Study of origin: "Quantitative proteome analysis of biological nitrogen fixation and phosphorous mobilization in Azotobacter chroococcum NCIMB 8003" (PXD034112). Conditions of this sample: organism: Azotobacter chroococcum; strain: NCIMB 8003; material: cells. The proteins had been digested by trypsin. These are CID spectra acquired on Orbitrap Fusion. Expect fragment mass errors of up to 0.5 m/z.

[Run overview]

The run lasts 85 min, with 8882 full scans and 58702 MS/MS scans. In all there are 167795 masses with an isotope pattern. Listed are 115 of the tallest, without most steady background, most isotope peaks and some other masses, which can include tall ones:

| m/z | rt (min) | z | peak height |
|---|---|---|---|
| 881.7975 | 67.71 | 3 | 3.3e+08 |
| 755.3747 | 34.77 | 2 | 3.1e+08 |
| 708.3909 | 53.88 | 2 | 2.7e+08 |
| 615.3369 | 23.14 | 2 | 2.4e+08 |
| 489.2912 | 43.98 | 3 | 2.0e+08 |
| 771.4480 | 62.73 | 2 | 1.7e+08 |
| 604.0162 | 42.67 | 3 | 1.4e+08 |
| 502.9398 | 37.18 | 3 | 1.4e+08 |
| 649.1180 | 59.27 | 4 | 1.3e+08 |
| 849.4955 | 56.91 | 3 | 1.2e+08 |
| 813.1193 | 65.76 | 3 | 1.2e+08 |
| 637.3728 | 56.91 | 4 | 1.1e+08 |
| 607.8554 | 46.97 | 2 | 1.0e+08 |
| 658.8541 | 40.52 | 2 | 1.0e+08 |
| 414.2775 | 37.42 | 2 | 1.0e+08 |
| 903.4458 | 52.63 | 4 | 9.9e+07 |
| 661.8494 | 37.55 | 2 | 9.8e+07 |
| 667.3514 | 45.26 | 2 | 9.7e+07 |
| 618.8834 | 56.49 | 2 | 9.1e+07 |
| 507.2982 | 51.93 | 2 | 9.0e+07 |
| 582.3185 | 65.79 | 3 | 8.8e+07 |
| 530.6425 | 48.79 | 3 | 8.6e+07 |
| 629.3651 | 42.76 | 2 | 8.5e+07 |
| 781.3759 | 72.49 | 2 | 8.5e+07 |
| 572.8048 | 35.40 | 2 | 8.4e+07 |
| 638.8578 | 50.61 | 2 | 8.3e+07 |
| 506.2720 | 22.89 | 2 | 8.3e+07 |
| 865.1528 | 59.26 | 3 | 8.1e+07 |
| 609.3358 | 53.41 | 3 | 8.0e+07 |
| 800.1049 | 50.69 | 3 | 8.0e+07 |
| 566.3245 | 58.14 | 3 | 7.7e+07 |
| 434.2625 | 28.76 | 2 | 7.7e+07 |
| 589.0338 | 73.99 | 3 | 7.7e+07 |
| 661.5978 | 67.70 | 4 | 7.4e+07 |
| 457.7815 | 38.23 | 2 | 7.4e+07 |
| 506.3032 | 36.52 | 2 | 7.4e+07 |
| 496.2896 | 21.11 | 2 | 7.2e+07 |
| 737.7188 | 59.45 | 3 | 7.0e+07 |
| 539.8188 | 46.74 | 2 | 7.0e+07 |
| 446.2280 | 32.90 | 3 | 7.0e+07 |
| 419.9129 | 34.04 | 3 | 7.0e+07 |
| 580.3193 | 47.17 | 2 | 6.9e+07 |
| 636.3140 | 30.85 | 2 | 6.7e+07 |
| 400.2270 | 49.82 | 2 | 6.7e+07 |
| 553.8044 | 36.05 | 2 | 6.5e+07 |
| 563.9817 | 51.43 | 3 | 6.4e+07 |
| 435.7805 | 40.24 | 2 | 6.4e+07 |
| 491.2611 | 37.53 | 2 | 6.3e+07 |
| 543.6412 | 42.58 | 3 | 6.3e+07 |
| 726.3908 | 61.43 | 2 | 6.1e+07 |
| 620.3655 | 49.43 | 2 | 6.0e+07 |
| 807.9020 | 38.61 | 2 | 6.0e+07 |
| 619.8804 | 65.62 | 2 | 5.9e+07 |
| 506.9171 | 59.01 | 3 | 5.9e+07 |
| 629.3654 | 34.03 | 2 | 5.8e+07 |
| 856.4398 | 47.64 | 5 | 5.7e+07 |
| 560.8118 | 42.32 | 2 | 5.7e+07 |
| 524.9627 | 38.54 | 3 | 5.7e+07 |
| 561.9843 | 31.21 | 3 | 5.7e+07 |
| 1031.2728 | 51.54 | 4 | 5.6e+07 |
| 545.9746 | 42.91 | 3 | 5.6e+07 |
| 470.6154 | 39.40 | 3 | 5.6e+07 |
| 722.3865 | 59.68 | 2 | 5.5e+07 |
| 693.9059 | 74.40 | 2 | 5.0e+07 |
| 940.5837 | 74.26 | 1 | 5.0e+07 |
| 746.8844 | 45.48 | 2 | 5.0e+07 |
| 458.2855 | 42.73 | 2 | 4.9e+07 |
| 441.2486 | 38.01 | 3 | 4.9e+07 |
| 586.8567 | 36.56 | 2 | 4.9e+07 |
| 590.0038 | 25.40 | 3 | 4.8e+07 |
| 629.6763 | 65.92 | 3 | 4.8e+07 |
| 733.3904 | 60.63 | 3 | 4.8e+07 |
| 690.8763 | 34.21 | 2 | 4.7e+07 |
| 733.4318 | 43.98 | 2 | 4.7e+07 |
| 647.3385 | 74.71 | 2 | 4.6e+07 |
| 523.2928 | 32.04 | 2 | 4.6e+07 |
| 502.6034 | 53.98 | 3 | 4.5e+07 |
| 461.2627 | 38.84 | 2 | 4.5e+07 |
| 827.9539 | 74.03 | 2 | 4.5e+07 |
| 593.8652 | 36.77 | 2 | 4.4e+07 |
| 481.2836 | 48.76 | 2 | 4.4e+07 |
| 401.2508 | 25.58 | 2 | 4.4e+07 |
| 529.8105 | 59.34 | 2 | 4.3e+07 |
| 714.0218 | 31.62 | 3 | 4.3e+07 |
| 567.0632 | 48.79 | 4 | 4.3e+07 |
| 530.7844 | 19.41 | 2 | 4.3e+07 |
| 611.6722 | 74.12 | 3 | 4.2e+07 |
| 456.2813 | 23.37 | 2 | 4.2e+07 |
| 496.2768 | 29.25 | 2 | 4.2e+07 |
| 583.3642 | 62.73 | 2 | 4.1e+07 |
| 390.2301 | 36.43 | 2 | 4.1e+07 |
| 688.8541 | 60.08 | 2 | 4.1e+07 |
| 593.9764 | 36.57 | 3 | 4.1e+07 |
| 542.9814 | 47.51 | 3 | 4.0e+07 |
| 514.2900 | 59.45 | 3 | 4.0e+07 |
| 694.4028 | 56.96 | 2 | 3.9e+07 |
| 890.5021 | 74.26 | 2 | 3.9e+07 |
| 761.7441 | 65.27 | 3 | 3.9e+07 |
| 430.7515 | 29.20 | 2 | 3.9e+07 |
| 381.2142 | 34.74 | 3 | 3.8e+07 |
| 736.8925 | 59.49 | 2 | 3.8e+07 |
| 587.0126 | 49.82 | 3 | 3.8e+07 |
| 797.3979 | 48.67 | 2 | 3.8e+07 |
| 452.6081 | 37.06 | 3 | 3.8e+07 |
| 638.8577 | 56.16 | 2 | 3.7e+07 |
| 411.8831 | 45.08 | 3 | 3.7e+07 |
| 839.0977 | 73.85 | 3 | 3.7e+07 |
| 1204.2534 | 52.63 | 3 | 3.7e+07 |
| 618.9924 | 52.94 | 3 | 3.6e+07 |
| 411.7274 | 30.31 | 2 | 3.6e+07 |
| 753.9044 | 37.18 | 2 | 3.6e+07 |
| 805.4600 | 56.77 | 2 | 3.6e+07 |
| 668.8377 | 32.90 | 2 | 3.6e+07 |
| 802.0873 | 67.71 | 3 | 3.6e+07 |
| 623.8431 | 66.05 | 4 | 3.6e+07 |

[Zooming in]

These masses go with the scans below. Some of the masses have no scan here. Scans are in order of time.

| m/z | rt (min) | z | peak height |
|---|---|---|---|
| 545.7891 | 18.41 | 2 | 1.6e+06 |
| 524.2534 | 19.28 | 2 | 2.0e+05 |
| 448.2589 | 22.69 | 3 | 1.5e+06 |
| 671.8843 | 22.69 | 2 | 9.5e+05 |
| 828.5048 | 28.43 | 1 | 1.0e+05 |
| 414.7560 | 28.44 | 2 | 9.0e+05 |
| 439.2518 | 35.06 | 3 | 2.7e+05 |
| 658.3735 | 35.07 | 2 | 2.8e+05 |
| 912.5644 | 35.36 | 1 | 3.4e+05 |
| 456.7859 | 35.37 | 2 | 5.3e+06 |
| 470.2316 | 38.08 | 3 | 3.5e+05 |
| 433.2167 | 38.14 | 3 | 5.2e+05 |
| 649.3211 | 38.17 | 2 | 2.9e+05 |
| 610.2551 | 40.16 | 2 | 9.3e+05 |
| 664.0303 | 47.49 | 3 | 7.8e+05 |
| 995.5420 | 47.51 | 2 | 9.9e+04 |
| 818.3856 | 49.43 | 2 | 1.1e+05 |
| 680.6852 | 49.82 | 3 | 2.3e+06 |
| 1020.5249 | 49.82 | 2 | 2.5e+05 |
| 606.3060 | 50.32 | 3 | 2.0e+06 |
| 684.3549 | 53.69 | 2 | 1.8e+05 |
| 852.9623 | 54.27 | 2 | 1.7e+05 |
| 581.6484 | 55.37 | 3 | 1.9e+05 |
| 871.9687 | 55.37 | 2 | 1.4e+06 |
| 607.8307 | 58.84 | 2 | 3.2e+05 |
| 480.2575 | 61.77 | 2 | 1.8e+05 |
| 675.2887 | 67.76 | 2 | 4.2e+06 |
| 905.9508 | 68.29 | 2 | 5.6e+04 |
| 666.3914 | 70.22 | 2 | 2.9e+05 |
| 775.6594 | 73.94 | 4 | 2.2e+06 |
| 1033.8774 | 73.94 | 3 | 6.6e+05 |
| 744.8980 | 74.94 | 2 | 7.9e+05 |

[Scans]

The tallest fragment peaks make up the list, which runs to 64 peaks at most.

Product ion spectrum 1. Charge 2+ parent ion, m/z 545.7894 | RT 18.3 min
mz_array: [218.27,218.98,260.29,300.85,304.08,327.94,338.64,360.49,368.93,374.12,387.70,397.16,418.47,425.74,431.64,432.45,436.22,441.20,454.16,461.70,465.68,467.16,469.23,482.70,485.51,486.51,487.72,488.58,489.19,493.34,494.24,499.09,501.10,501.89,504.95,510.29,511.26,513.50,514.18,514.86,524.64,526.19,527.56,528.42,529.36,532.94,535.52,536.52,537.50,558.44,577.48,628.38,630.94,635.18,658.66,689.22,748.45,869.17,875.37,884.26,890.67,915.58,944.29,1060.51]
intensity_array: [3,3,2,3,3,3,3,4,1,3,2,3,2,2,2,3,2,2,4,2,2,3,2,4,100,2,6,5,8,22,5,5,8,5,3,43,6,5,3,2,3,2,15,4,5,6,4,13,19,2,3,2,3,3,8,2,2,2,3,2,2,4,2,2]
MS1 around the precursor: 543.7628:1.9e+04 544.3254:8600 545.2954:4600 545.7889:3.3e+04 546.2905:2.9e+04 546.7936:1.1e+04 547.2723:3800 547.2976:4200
Assigned peaks: none made
Matches: no confident match

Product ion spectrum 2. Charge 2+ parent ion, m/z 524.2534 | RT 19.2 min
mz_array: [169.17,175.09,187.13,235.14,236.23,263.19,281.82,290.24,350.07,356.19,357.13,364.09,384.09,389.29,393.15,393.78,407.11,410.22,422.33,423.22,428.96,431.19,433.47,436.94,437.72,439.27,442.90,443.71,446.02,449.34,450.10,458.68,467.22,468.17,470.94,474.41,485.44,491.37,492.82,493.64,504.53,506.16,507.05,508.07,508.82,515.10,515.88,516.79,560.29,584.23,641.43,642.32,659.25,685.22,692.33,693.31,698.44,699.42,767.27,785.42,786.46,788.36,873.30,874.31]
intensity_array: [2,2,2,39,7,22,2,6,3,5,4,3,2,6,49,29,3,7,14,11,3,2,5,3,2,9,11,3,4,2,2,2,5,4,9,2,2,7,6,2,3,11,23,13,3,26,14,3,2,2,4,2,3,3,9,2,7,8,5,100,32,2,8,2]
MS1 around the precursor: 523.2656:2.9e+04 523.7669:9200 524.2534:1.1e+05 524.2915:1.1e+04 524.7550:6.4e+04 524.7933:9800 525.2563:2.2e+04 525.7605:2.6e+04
Assigned peaks:
y1+: 175.09
y2+: 290.24
y6+: 698.44
y7+: 785.42
y7++: 393.15
y8++: 442.90
b2+: 263.19
b6+: 659.25
b8+: 873.30
a2+: 235.14
precursor-H2O++: 515.10
y7+ isotope: 786.46
b8+ isotope: 874.31
Matches: {"YVSGDHVDR": "99%"}

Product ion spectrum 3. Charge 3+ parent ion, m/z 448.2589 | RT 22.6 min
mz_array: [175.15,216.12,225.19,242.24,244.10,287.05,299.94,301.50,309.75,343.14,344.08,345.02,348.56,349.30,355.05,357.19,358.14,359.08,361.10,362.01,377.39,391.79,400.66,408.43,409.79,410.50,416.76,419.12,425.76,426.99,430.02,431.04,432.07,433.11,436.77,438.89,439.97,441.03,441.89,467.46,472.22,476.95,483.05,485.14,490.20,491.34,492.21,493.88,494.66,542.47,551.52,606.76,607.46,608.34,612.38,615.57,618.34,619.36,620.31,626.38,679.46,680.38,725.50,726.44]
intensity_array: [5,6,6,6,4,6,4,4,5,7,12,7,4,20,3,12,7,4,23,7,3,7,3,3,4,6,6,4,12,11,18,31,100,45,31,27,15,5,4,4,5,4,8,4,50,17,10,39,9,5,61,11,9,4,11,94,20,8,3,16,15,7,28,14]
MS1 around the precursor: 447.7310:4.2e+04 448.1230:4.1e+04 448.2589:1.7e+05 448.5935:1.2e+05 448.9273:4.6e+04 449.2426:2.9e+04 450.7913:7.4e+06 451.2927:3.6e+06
Assigned peaks:
y1+: 175.15
y3+: 361.10
y4+: 490.20
y5+: 618.34
y5++: 309.75
y8++: 493.88
y9++: 551.52
y10++: 615.57
b2+: 242.24
b3+: 357.19
b5+: 626.38
b6+: 725.50
y3-H2O+: 343.14
y4-H2O+: 472.22
b2-NH3+: 225.19
y3+ isotope: 362.01
y4+ isotope: 491.34
y5+ isotope: 619.36
b6+ isotope: 726.44
Matches: {"IQDRLVKEGER": "99%"}

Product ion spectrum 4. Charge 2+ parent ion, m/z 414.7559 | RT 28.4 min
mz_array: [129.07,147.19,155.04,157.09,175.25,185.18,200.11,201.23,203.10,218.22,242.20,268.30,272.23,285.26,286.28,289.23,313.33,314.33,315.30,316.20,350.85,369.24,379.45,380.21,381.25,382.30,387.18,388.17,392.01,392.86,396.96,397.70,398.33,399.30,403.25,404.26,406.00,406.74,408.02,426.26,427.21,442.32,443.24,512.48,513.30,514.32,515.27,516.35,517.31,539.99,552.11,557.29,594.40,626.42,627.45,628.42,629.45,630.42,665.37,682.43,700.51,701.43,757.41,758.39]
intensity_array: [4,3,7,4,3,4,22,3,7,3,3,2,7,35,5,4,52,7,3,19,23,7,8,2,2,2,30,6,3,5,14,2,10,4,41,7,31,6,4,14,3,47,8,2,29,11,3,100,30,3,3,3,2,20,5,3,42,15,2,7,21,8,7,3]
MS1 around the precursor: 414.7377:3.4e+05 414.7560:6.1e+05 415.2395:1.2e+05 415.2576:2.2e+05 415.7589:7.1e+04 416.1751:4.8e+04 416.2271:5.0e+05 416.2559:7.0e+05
Assigned peaks:
y1+: 147.19
y2+: 218.22
y3+: 289.23
y4+: 403.25
y5+: 516.35
y6+: 629.45
y7+: 700.51
y7++: 350.85
y8+: 757.41
b2+: 129.07
b3+: 200.11
b4+: 313.33
b5+: 426.26
b8+: 682.43
y3-NH3+: 272.23
b7-NH3+: 594.40
b8-NH3+: 665.37
a5+: 398.33
precursor-H2O++: 406.00
y4+ isotope: 404.26
b5+ isotope: 427.21
y5+ isotope: 517.31
y6+ isotope: 630.42
y7+ isotope: 701.43
y8+ isotope: 758.39
Matches: {"AGALINAAK": "99%"}

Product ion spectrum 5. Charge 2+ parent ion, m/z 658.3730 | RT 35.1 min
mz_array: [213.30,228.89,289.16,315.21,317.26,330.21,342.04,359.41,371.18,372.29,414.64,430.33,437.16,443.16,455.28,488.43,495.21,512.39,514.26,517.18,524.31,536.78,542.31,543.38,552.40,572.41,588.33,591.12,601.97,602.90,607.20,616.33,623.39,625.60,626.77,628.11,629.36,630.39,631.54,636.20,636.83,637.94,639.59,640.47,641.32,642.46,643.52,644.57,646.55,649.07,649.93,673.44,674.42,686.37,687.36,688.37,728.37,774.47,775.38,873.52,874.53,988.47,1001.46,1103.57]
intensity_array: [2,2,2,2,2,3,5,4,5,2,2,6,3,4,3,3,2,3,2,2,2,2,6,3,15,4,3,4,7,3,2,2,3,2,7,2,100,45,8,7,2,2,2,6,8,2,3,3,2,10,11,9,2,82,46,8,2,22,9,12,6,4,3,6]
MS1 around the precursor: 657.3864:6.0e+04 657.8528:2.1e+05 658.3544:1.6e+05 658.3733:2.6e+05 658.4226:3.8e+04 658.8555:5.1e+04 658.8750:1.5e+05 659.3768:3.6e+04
Assigned peaks:
y4+: 488.43
y5+: 616.33
y6+: 673.44
y7+: 774.47
y8+: 873.52
y9+: 988.47
y10+: 1103.57
y10++: 552.40
b2+: 213.30
b4+: 443.16
b5+: 542.31
b5-H2O+: 524.31
a5+: 514.26
precursor-H2O++: 649.07
y6+ isotope: 674.42
y7+ isotope: 775.38
y8+ isotope: 874.53
Matches: {"IVDDVTGKELAR": "99%"}

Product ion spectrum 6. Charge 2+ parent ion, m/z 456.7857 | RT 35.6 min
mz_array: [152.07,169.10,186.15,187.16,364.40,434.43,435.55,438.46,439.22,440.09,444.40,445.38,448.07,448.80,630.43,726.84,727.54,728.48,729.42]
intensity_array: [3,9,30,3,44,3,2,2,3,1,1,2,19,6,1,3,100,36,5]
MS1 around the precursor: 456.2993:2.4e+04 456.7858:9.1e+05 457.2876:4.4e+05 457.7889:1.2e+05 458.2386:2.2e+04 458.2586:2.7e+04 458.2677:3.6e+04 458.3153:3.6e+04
Assigned peaks:
y7+: 727.54
y7++: 364.40
b2+: 186.15
b2-NH3+: 169.10
precursor-H2O++: 448.07
y7+ isotope: 728.48
Matches: {"GQPSVILAK": "90%"}

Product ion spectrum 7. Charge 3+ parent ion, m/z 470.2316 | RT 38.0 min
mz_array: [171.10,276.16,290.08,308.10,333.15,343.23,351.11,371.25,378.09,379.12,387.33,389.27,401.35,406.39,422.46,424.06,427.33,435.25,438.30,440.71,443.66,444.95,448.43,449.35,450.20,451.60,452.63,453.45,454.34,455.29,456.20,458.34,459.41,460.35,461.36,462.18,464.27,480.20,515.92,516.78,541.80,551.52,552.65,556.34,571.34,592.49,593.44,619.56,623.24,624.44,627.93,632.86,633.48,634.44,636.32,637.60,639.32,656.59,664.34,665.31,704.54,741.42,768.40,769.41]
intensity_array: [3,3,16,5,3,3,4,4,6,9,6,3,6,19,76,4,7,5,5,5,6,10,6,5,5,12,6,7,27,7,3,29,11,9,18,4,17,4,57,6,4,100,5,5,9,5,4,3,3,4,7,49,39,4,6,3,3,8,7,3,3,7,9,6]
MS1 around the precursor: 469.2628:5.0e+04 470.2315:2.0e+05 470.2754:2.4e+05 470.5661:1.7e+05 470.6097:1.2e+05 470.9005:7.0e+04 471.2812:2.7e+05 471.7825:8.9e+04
Assigned peaks:
y8++: 458.34
y9++: 515.92
y10++: 551.52
y11++: 632.86
y12+++: 451.60
b3+: 308.10
b4+: 379.12
b3-H2O+: 290.08
y11+++ or y7++: 422.46
precursor-H2O+++: 464.27
Matches: {"GSYADAAHYQLGR": "99%"}

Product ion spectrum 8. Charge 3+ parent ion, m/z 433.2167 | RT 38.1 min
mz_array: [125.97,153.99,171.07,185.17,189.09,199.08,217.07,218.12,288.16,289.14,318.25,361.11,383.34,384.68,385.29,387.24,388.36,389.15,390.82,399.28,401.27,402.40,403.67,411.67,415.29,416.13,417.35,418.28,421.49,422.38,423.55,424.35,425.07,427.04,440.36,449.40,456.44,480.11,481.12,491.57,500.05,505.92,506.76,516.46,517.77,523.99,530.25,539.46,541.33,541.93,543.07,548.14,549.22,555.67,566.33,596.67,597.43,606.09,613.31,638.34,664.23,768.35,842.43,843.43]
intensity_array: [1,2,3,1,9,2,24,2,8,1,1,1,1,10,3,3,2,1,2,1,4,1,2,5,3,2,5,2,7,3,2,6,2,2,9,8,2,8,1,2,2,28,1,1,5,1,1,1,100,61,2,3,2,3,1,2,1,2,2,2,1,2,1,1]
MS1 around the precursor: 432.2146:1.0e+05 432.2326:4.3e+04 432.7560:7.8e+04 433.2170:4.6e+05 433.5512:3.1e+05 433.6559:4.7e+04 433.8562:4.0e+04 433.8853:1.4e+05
Assigned peaks:
y3+: 387.24
y6++: 384.68
y7++: 449.40
y8++: 505.92
y9++: 541.33
b2+: 217.07
b3+: 288.16
b4+: 401.27
b8++: 456.44
y7-H2O++: 440.36
a2+: 189.09
Matches: {"SEALEPFHPDR": "95%"}

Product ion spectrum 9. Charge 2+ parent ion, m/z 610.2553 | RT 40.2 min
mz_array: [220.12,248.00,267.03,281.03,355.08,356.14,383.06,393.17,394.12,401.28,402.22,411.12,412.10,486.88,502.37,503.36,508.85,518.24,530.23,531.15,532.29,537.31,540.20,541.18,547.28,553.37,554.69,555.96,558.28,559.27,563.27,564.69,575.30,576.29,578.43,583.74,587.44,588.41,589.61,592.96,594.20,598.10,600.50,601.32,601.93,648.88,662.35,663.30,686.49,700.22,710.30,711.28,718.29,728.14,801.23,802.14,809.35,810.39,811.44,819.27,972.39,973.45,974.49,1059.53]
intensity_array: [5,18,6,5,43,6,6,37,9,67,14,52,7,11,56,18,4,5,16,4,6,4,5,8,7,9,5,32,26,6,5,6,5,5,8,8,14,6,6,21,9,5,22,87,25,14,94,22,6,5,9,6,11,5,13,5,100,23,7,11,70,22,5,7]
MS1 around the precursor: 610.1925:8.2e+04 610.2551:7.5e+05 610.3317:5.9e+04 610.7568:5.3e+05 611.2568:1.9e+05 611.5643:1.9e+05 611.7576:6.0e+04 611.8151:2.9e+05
Assigned peaks:
y3+: 401.28
y4+: 502.37
y5+: 662.35
y6+: 809.35
y7+: 972.39
y7++: 486.88
y8+: 1059.53
b2+: 248.00
b3+: 411.12
b4+: 558.28
b5+: 718.29
b6+: 819.27
b3-H2O+: 393.17
b4-H2O+: 540.20
b5-H2O+: 700.22
b6-H2O+: 801.23
a2+: 220.12
y8++ or a4+: 530.23
precursor-H2O++: 601.32
b3-H2O+ isotope: 394.12
y3+ isotope: 402.22
b3+ isotope: 412.10
y4+ isotope: 503.36
b4+ isotope: 559.27
y5+ isotope: 663.30
b6-H2O+ isotope: 802.14
y6+ isotope: 810.39
y7+ isotope: 973.45
Matches: {"C(cam)SYFC(cam)TPER": "99%"}

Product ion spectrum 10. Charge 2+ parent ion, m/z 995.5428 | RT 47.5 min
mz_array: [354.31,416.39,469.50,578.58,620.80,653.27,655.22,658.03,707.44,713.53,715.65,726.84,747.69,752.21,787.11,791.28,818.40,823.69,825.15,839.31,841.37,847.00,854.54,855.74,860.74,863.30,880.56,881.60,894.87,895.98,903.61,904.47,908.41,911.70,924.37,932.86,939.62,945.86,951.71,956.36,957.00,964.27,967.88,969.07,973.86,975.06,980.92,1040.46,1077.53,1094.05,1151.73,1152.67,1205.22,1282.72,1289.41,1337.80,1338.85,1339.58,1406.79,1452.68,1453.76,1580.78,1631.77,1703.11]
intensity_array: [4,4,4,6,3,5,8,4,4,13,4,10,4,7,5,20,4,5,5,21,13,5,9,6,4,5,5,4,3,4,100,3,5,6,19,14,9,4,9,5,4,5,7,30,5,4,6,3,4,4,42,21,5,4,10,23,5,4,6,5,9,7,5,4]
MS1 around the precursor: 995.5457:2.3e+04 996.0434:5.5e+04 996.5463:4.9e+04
Assigned peaks:
y6+: 713.53
y7+: 841.37
y10+: 1151.73
y11+: 1337.80
y12+: 1452.68
y12++: 726.84
y13+: 1580.78
y13++: 791.28
y15++: 903.61
b6+: 653.27
b7+: 839.31
b14+: 1631.77
y10+ isotope: 1152.67
y11+ isotope: 1338.85
Matches: {"LAPQKDWPVNQPEQLAR": "99%"}

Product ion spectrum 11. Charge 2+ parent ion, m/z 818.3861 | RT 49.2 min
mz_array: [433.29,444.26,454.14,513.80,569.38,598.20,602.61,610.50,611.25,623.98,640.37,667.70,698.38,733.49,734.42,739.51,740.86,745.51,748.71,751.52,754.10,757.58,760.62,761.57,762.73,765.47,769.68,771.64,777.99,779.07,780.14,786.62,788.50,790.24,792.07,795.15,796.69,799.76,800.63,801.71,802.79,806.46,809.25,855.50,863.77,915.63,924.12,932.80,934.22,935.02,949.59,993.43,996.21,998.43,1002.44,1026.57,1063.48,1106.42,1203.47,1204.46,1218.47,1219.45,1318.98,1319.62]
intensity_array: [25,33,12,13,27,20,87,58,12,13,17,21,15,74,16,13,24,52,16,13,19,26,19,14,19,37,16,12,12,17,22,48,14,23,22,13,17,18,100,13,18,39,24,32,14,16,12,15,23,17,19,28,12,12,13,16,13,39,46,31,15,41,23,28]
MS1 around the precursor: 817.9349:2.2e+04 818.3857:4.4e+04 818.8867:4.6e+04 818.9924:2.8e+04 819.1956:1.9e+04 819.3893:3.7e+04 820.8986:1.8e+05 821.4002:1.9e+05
Assigned peaks:
y4+: 444.26
y11+: 1219.45
y11++: 610.50
y13++: 733.49
b7+: 698.38
precursor-H2O++: 809.25
Matches: {"AVMDPPSM(ox)ESMPTVK": "45%", "AVM(ox)DPPSMESMPTVK": "25%", "AVMDPPSMESM(ox)PTVK": "20%"}

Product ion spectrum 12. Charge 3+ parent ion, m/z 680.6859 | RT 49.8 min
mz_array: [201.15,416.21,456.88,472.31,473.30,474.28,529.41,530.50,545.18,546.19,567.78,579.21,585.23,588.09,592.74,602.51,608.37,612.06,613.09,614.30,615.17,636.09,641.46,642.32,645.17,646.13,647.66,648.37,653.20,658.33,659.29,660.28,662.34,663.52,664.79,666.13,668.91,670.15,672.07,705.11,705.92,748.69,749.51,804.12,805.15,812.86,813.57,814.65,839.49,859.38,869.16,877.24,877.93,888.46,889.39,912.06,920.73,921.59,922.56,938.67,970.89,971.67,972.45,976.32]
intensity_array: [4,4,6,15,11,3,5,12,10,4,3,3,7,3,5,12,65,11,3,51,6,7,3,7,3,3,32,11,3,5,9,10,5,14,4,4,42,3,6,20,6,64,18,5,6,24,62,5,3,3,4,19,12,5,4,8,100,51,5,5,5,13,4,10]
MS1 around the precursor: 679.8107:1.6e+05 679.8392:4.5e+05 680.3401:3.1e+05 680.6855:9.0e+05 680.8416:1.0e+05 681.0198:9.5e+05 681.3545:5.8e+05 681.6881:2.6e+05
Assigned peaks:
y5+: 529.41
y9++: 530.50
y10++: 612.06
y12++: 705.11
y13++: 748.69
y14++: 812.86
y15++: 877.24
y16++: 920.73
b2+: 201.15
b4+: 416.21
b5+: 545.18
y16+++ or b6-H2O+: 614.30
y11++ or y17+++: 647.66
b5+ isotope: 546.19
Matches: {"VTSQESDAYFQVRPLGSR": "99%"}

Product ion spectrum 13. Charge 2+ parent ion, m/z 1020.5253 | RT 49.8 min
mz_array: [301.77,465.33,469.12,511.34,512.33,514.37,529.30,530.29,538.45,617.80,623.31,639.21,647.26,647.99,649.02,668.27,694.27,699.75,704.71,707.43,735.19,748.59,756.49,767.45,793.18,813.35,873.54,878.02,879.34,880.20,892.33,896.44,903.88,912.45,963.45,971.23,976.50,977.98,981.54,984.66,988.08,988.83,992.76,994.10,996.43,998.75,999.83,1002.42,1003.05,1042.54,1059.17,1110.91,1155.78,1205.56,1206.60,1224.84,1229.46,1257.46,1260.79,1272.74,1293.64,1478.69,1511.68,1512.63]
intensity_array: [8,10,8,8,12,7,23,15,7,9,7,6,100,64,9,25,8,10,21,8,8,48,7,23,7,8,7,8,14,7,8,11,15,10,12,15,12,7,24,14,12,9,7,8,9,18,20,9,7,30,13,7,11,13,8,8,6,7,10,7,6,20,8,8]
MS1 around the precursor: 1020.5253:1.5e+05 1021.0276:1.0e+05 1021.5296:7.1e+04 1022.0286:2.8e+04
Assigned peaks:
y5+: 529.30
y8+: 912.45
y11+: 1293.64
y11++: 647.26
y13++: 748.59
y17++: 971.23
b9+: 981.54
b13+: 1511.68
b13++: 756.49
y5-H2O+: 511.34
y5-NH3+: 512.33
y7-NH3+: 767.45
y9-NH3+: 1042.54
y10-NH3+: 1205.56
y13-NH3+: 1478.69
b9-H2O+: 963.45
y10-NH3+ isotope: 1206.60
b13+ isotope: 1512.63
Matches: {"VTSQESDAYFQVRPLGSR": "90%"}

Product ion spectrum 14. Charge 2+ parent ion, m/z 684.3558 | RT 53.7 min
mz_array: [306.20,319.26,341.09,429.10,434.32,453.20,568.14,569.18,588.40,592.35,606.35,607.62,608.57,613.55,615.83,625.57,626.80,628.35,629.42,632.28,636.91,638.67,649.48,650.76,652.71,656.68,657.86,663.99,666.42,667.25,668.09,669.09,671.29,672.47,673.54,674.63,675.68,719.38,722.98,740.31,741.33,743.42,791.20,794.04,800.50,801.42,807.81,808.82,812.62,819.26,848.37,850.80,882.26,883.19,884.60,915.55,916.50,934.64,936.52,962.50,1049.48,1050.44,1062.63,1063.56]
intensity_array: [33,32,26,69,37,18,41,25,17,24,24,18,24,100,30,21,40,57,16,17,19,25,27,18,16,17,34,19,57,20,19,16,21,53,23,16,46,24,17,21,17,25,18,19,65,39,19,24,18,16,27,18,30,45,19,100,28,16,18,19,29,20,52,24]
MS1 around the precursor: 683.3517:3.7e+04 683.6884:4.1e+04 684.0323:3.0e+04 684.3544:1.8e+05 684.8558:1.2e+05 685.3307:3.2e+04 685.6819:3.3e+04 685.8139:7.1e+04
Assigned peaks:
y3+: 319.26
y6+: 628.35
y7+: 743.42
y8+: 800.50
y9+: 915.55
y10+: 1062.63
y11++: 613.55
b3+: 306.20
b4+: 453.20
b5+: 568.14
b7+: 740.31
b9+: 936.52
b10+: 1049.48
precursor-H2O++: 675.68
y6+ isotope: 629.42
y8+ isotope: 801.42
y9+ isotope: 916.50
b10+ isotope: 1050.44
y10+ isotope: 1063.56
Matches: {"AAYFDGDPVIATK": "99%"}

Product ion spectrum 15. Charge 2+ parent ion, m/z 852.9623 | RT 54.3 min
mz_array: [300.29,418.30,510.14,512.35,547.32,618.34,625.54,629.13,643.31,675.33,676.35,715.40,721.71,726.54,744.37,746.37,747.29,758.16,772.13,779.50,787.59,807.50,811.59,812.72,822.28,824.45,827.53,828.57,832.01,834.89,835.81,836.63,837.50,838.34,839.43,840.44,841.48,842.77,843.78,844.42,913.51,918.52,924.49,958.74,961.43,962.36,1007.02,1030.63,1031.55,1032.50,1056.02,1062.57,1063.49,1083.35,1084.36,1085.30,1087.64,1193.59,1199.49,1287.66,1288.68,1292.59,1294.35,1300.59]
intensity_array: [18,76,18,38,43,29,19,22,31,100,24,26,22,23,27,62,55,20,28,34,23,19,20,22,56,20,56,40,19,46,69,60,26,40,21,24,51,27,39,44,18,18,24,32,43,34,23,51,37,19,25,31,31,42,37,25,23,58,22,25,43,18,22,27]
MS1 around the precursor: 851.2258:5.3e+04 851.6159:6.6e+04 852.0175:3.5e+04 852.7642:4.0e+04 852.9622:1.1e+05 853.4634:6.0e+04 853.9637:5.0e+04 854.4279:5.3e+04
Assigned peaks:
y4+: 418.30
y5+: 547.32
y6+: 618.34
y7+: 675.33
y8+: 746.37
y10+: 961.43
y11+: 1062.57
y12+: 1193.59
y13+: 1292.59
b3+: 300.29
b5+: 512.35
b6+: 643.31
b7+: 744.37
b10+: 1030.63
b11+: 1087.64
b13+: 1287.66
b6-H2O+: 625.54
b7-H2O+: 726.54
b8-H2O+: 827.53
precursor-H2O++: 843.78
y7+ isotope: 676.35
y10+ isotope: 962.36
b10+ isotope: 1031.55
Matches: {"SVIIVMTTNAGAETAAR": "99%"}

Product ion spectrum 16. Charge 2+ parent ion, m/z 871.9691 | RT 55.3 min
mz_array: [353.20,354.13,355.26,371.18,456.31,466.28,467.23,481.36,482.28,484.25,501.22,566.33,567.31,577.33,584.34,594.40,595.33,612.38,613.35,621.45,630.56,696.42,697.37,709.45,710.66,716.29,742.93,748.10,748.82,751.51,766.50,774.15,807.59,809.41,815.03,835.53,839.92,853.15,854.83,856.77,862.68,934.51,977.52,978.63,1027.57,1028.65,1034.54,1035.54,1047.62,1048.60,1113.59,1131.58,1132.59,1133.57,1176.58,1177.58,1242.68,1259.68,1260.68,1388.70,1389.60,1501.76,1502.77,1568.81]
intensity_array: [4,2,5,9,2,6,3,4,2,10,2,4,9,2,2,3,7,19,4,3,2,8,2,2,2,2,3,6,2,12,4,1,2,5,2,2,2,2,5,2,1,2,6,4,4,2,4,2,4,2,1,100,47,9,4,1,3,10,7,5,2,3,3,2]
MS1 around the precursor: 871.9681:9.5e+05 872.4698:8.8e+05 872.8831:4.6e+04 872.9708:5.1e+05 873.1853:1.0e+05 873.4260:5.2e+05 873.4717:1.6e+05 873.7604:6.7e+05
Assigned peaks:
y4+: 567.31
y5+: 696.42
y6+: 809.41
y8+: 977.52
y9+: 1034.54
y10+: 1131.58
y10++: 566.33
y11+: 1259.68
y12+: 1388.70
y13+: 1501.76
y13++: 751.51
b3+: 355.26
b4+: 484.25
b5+: 612.38
b7+: 766.50
b9+: 934.51
b10+: 1047.62
b11+: 1176.58
b14+: 1568.81
y10-H2O+: 1113.59
y11-NH3+: 1242.68
b5-H2O+: 594.40
b5-NH3+: 595.33
a8+: 835.53
b5+ isotope: 613.35
y5+ isotope: 697.37
y8+ isotope: 978.63
y9+ isotope: 1035.54
b10+ isotope: 1048.60
y10+ isotope: 1132.59
b11+ isotope: 1177.58
y12+ isotope: 1389.60
y13+ isotope: 1502.77
Matches: {"LQLEQPGPALETYQR": "99%"}

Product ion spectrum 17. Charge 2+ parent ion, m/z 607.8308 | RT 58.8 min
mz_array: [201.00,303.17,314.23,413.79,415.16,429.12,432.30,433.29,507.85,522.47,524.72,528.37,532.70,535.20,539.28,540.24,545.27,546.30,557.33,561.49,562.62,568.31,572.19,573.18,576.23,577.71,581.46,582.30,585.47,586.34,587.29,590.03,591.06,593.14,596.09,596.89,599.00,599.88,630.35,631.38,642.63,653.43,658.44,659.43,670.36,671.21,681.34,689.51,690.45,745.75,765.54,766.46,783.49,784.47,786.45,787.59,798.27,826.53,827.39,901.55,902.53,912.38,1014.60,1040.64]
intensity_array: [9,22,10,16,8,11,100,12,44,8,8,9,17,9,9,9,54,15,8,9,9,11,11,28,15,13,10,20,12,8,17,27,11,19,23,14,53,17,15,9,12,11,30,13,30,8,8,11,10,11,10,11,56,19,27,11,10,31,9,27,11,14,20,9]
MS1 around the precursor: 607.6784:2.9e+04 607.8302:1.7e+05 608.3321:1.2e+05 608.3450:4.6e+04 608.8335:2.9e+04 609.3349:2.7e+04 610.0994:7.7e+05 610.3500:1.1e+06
Assigned peaks:
y2+: 303.17
y3+: 432.30
y4+: 545.27
y5+: 658.44
y6+: 786.45
y7+: 901.55
y8+: 1014.60
y8++: 507.85
b2+: 201.00
b3+: 314.23
b4+: 429.12
b5+: 557.33
b6+: 670.36
b7+: 783.49
b9+: 1040.64
b5-H2O+: 539.28
b7-H2O+: 765.54
b7-NH3+: 766.46
precursor-H2O++: 599.00
y3+ isotope: 433.29
y4+ isotope: 546.30
y5+ isotope: 659.43
b6+ isotope: 671.21
b7+ isotope: 784.47
y6+ isotope: 787.59
y7+ isotope: 902.53
Matches: {"AELDQLLEQR": "99%"}

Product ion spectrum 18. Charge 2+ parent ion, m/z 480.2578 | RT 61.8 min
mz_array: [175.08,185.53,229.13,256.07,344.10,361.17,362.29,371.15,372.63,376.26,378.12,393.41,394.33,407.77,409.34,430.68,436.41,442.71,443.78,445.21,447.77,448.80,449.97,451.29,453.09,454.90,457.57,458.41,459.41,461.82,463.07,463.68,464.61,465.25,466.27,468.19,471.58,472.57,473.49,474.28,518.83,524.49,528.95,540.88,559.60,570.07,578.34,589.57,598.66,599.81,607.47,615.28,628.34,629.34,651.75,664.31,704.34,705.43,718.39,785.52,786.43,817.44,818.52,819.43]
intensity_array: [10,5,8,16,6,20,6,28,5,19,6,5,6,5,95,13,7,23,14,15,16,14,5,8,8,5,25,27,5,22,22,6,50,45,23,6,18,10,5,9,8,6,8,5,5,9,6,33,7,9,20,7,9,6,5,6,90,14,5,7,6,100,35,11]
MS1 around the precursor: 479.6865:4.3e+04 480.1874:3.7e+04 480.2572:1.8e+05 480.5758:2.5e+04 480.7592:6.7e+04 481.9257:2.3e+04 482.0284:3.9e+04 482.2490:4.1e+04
Assigned peaks:
y1+: 175.08
y2+: 361.17
y3+: 474.28
y5+: 704.34
y6+: 817.44
y6++: 409.34
b3+: 256.07
b4+: 371.15
b7+: 785.52
b5-H2O+: 468.19
y2+ isotope: 362.29
y5+ isotope: 705.43
y6+ isotope: 818.52
Matches: {"AALDDLWR": "98%"}

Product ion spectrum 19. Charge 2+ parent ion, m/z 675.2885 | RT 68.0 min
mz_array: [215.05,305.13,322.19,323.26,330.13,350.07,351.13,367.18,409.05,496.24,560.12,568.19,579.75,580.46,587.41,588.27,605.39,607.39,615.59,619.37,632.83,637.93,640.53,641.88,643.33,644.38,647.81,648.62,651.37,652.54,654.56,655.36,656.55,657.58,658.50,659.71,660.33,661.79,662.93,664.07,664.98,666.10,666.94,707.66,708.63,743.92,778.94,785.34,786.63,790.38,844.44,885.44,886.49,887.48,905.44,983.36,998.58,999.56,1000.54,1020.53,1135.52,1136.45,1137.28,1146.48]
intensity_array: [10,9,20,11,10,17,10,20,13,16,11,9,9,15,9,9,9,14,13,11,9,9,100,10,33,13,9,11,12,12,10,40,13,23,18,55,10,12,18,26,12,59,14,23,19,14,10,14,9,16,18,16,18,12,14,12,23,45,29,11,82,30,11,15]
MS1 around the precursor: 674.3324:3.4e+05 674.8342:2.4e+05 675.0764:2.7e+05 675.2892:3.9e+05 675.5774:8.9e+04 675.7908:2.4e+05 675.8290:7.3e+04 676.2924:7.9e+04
Assigned peaks:
y3+: 367.18
y4+: 496.24
y5+: 643.33
y5++: 322.19
y6+: 790.38
y7+: 905.44
y8+: 1020.53
y9+: 1135.52
b2+: 215.05
b3+: 330.13
b5+: 560.12
b8+: 983.36
b9+: 1146.48
precursor-H2O++: 666.10
y5+ isotope: 644.38
y9+ isotope: 1136.45
Matches: {"DVDDDFFEYGK": "99%"}

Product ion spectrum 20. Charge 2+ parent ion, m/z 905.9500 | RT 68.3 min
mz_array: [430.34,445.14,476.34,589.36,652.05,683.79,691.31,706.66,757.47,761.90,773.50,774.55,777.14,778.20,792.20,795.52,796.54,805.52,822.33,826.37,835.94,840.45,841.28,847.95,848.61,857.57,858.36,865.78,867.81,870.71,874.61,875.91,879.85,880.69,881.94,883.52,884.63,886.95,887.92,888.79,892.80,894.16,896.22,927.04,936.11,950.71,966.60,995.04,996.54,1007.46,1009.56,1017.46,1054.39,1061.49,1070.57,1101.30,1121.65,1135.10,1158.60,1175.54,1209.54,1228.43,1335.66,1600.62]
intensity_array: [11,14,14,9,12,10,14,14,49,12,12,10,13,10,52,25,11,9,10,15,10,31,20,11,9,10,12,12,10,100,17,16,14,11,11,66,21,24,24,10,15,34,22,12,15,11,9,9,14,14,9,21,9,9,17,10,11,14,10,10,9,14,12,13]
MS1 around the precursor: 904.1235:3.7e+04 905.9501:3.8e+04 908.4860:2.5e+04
Assigned peaks:
y4+: 476.34
y5+: 589.36
y7+: 757.47
b6+: 691.31
b9+: 1054.39
b12+: 1335.66
Matches: {"ETFIAESEM(ox)PALMGLR": "90%"}

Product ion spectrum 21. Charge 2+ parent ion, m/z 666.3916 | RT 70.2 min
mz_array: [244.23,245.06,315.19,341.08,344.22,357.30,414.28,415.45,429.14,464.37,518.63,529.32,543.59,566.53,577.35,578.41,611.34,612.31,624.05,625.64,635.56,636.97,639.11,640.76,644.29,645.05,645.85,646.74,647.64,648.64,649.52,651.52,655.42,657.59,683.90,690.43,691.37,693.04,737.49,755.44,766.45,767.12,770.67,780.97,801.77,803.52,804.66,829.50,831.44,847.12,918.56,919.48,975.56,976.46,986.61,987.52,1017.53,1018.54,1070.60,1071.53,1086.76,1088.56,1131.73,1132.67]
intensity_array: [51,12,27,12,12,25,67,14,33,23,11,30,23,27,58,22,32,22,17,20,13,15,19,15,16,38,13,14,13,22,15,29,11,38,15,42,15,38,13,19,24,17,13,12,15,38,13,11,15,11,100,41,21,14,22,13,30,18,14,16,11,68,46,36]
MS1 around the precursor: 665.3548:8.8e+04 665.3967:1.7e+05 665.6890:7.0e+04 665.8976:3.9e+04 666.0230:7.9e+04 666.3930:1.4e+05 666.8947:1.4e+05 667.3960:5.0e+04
Assigned peaks:
y2+: 244.23
y3+: 357.30
y5+: 577.35
y6+: 690.43
y7+: 803.52
y8+: 918.56
y9+: 1017.53
y10+: 1131.73
y10++: 566.53
b3+: 315.19
b5+: 529.32
b7+: 755.44
b9+: 975.56
b10+: 1088.56
b7-H2O+: 737.49
b10-H2O+: 1070.60
b10-NH3+: 1071.53
y4+ or b4+: 414.28
precursor-H2O++: 657.59
y5+ isotope: 578.41
y6+ isotope: 691.37
y7+ isotope: 804.66
y8+ isotope: 919.48
b9+ isotope: 976.46
y9+ isotope: 1018.54
y10+ isotope: 1132.67
Matches: {"SINVDLIYGLPK": "99%"}

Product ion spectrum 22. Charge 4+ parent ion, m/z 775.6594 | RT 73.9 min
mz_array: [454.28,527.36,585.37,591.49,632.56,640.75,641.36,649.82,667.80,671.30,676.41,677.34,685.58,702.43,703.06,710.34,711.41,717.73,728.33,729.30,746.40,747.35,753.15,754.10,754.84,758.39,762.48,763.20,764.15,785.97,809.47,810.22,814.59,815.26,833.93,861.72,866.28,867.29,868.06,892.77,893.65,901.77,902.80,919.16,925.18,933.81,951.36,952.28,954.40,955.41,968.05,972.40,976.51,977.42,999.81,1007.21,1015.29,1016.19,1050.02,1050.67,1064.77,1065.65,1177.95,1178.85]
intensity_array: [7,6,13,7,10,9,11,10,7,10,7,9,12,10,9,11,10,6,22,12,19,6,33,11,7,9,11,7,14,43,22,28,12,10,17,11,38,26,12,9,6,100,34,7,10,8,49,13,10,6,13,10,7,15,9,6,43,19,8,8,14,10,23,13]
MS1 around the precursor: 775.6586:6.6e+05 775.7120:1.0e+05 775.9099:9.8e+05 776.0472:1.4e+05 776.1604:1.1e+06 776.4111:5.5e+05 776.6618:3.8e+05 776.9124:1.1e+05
Assigned peaks:
y11++: 702.43
y14++: 866.28
y15++: 901.77
y16++: 951.36
y17++: 1015.29
y18++: 1064.77
y18+++: 710.34
y20++: 1177.95
b8+: 746.40
b10+: 972.40
b14++: 685.58
b8-H2O+: 728.33
b10-H2O+: 954.40
b14-H2O++: 676.41
y12++ or y19+++: 753.15
b8-H2O+ isotope: 729.30
b8+ isotope: 747.35
Matches: {"QAEGDTGSPEVQVALLTFNINKLQDHFK": "90%"}

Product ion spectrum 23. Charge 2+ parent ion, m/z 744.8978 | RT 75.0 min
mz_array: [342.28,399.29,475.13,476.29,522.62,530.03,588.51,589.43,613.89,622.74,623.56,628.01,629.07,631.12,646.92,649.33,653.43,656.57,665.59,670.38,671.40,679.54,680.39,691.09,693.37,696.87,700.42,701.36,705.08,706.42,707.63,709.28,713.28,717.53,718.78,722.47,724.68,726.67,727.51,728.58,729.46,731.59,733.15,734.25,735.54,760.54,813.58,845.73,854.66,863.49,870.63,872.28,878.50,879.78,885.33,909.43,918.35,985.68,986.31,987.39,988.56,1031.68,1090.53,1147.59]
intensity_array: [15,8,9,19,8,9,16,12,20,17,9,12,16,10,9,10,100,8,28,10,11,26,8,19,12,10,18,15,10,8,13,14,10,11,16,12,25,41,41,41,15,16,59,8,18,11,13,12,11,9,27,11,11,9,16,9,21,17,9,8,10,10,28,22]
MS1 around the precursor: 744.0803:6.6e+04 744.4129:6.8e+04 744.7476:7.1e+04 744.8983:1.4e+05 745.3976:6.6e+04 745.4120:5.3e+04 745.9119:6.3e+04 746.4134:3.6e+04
Assigned peaks:
y3+: 342.28
y4+: 399.29
y8+: 854.66
b10+: 1090.53
b11+: 1147.59
Matches: {"FDVSDAIRDAGPLL": "90%"}

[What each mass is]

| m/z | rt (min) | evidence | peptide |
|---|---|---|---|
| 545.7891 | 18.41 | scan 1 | unknown |
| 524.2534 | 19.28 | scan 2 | YVSGDHVDR |
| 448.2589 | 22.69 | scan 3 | IQDRLVKEGER |
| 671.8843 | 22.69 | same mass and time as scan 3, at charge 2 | IQDRLVKEGER |
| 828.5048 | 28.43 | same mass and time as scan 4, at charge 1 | AGALINAAK |
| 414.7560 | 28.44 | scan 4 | AGALINAAK |
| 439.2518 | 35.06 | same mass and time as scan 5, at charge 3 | IVDDVTGKELAR |
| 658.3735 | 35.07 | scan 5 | IVDDVTGKELAR |
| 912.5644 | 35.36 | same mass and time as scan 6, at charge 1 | GQPSVILAK |
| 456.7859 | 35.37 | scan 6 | GQPSVILAK |
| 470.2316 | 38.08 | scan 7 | GSYADAAHYQLGR |
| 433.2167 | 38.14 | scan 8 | SEALEPFHPDR |
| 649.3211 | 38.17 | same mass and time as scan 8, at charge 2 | SEALEPFHPDR |
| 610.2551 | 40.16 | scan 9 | C(cam)SYFC(cam)TPER |
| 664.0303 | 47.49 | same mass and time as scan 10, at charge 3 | LAPQKDWPVNQPEQLAR |
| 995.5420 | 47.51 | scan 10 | LAPQKDWPVNQPEQLAR |
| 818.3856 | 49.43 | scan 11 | AVMDPPSM(ox)ESMPTVK (site uncertain) |
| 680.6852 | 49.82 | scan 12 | VTSQESDAYFQVRPLGSR |
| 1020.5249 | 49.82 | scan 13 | VTSQESDAYFQVRPLGSR |
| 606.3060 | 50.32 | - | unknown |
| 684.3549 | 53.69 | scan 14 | AAYFDGDPVIATK |
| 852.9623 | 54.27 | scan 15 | SVIIVMTTNAGAETAAR |
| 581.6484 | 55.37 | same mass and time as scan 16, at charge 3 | LQLEQPGPALETYQR |
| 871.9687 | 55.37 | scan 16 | LQLEQPGPALETYQR |
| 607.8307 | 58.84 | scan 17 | AELDQLLEQR |
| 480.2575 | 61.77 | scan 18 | AALDDLWR |
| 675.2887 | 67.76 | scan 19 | DVDDDFFEYGK |
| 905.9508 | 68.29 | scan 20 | ETFIAESEM(ox)PALMGLR |
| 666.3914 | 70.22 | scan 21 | SINVDLIYGLPK |
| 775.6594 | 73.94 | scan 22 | QAEGDTGSPEVQVALLTFNINKLQDHFK |
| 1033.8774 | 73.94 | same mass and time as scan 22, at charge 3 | QAEGDTGSPEVQVALLTFNINKLQDHFK |
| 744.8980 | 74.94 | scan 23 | FDVSDAIRDAGPLL |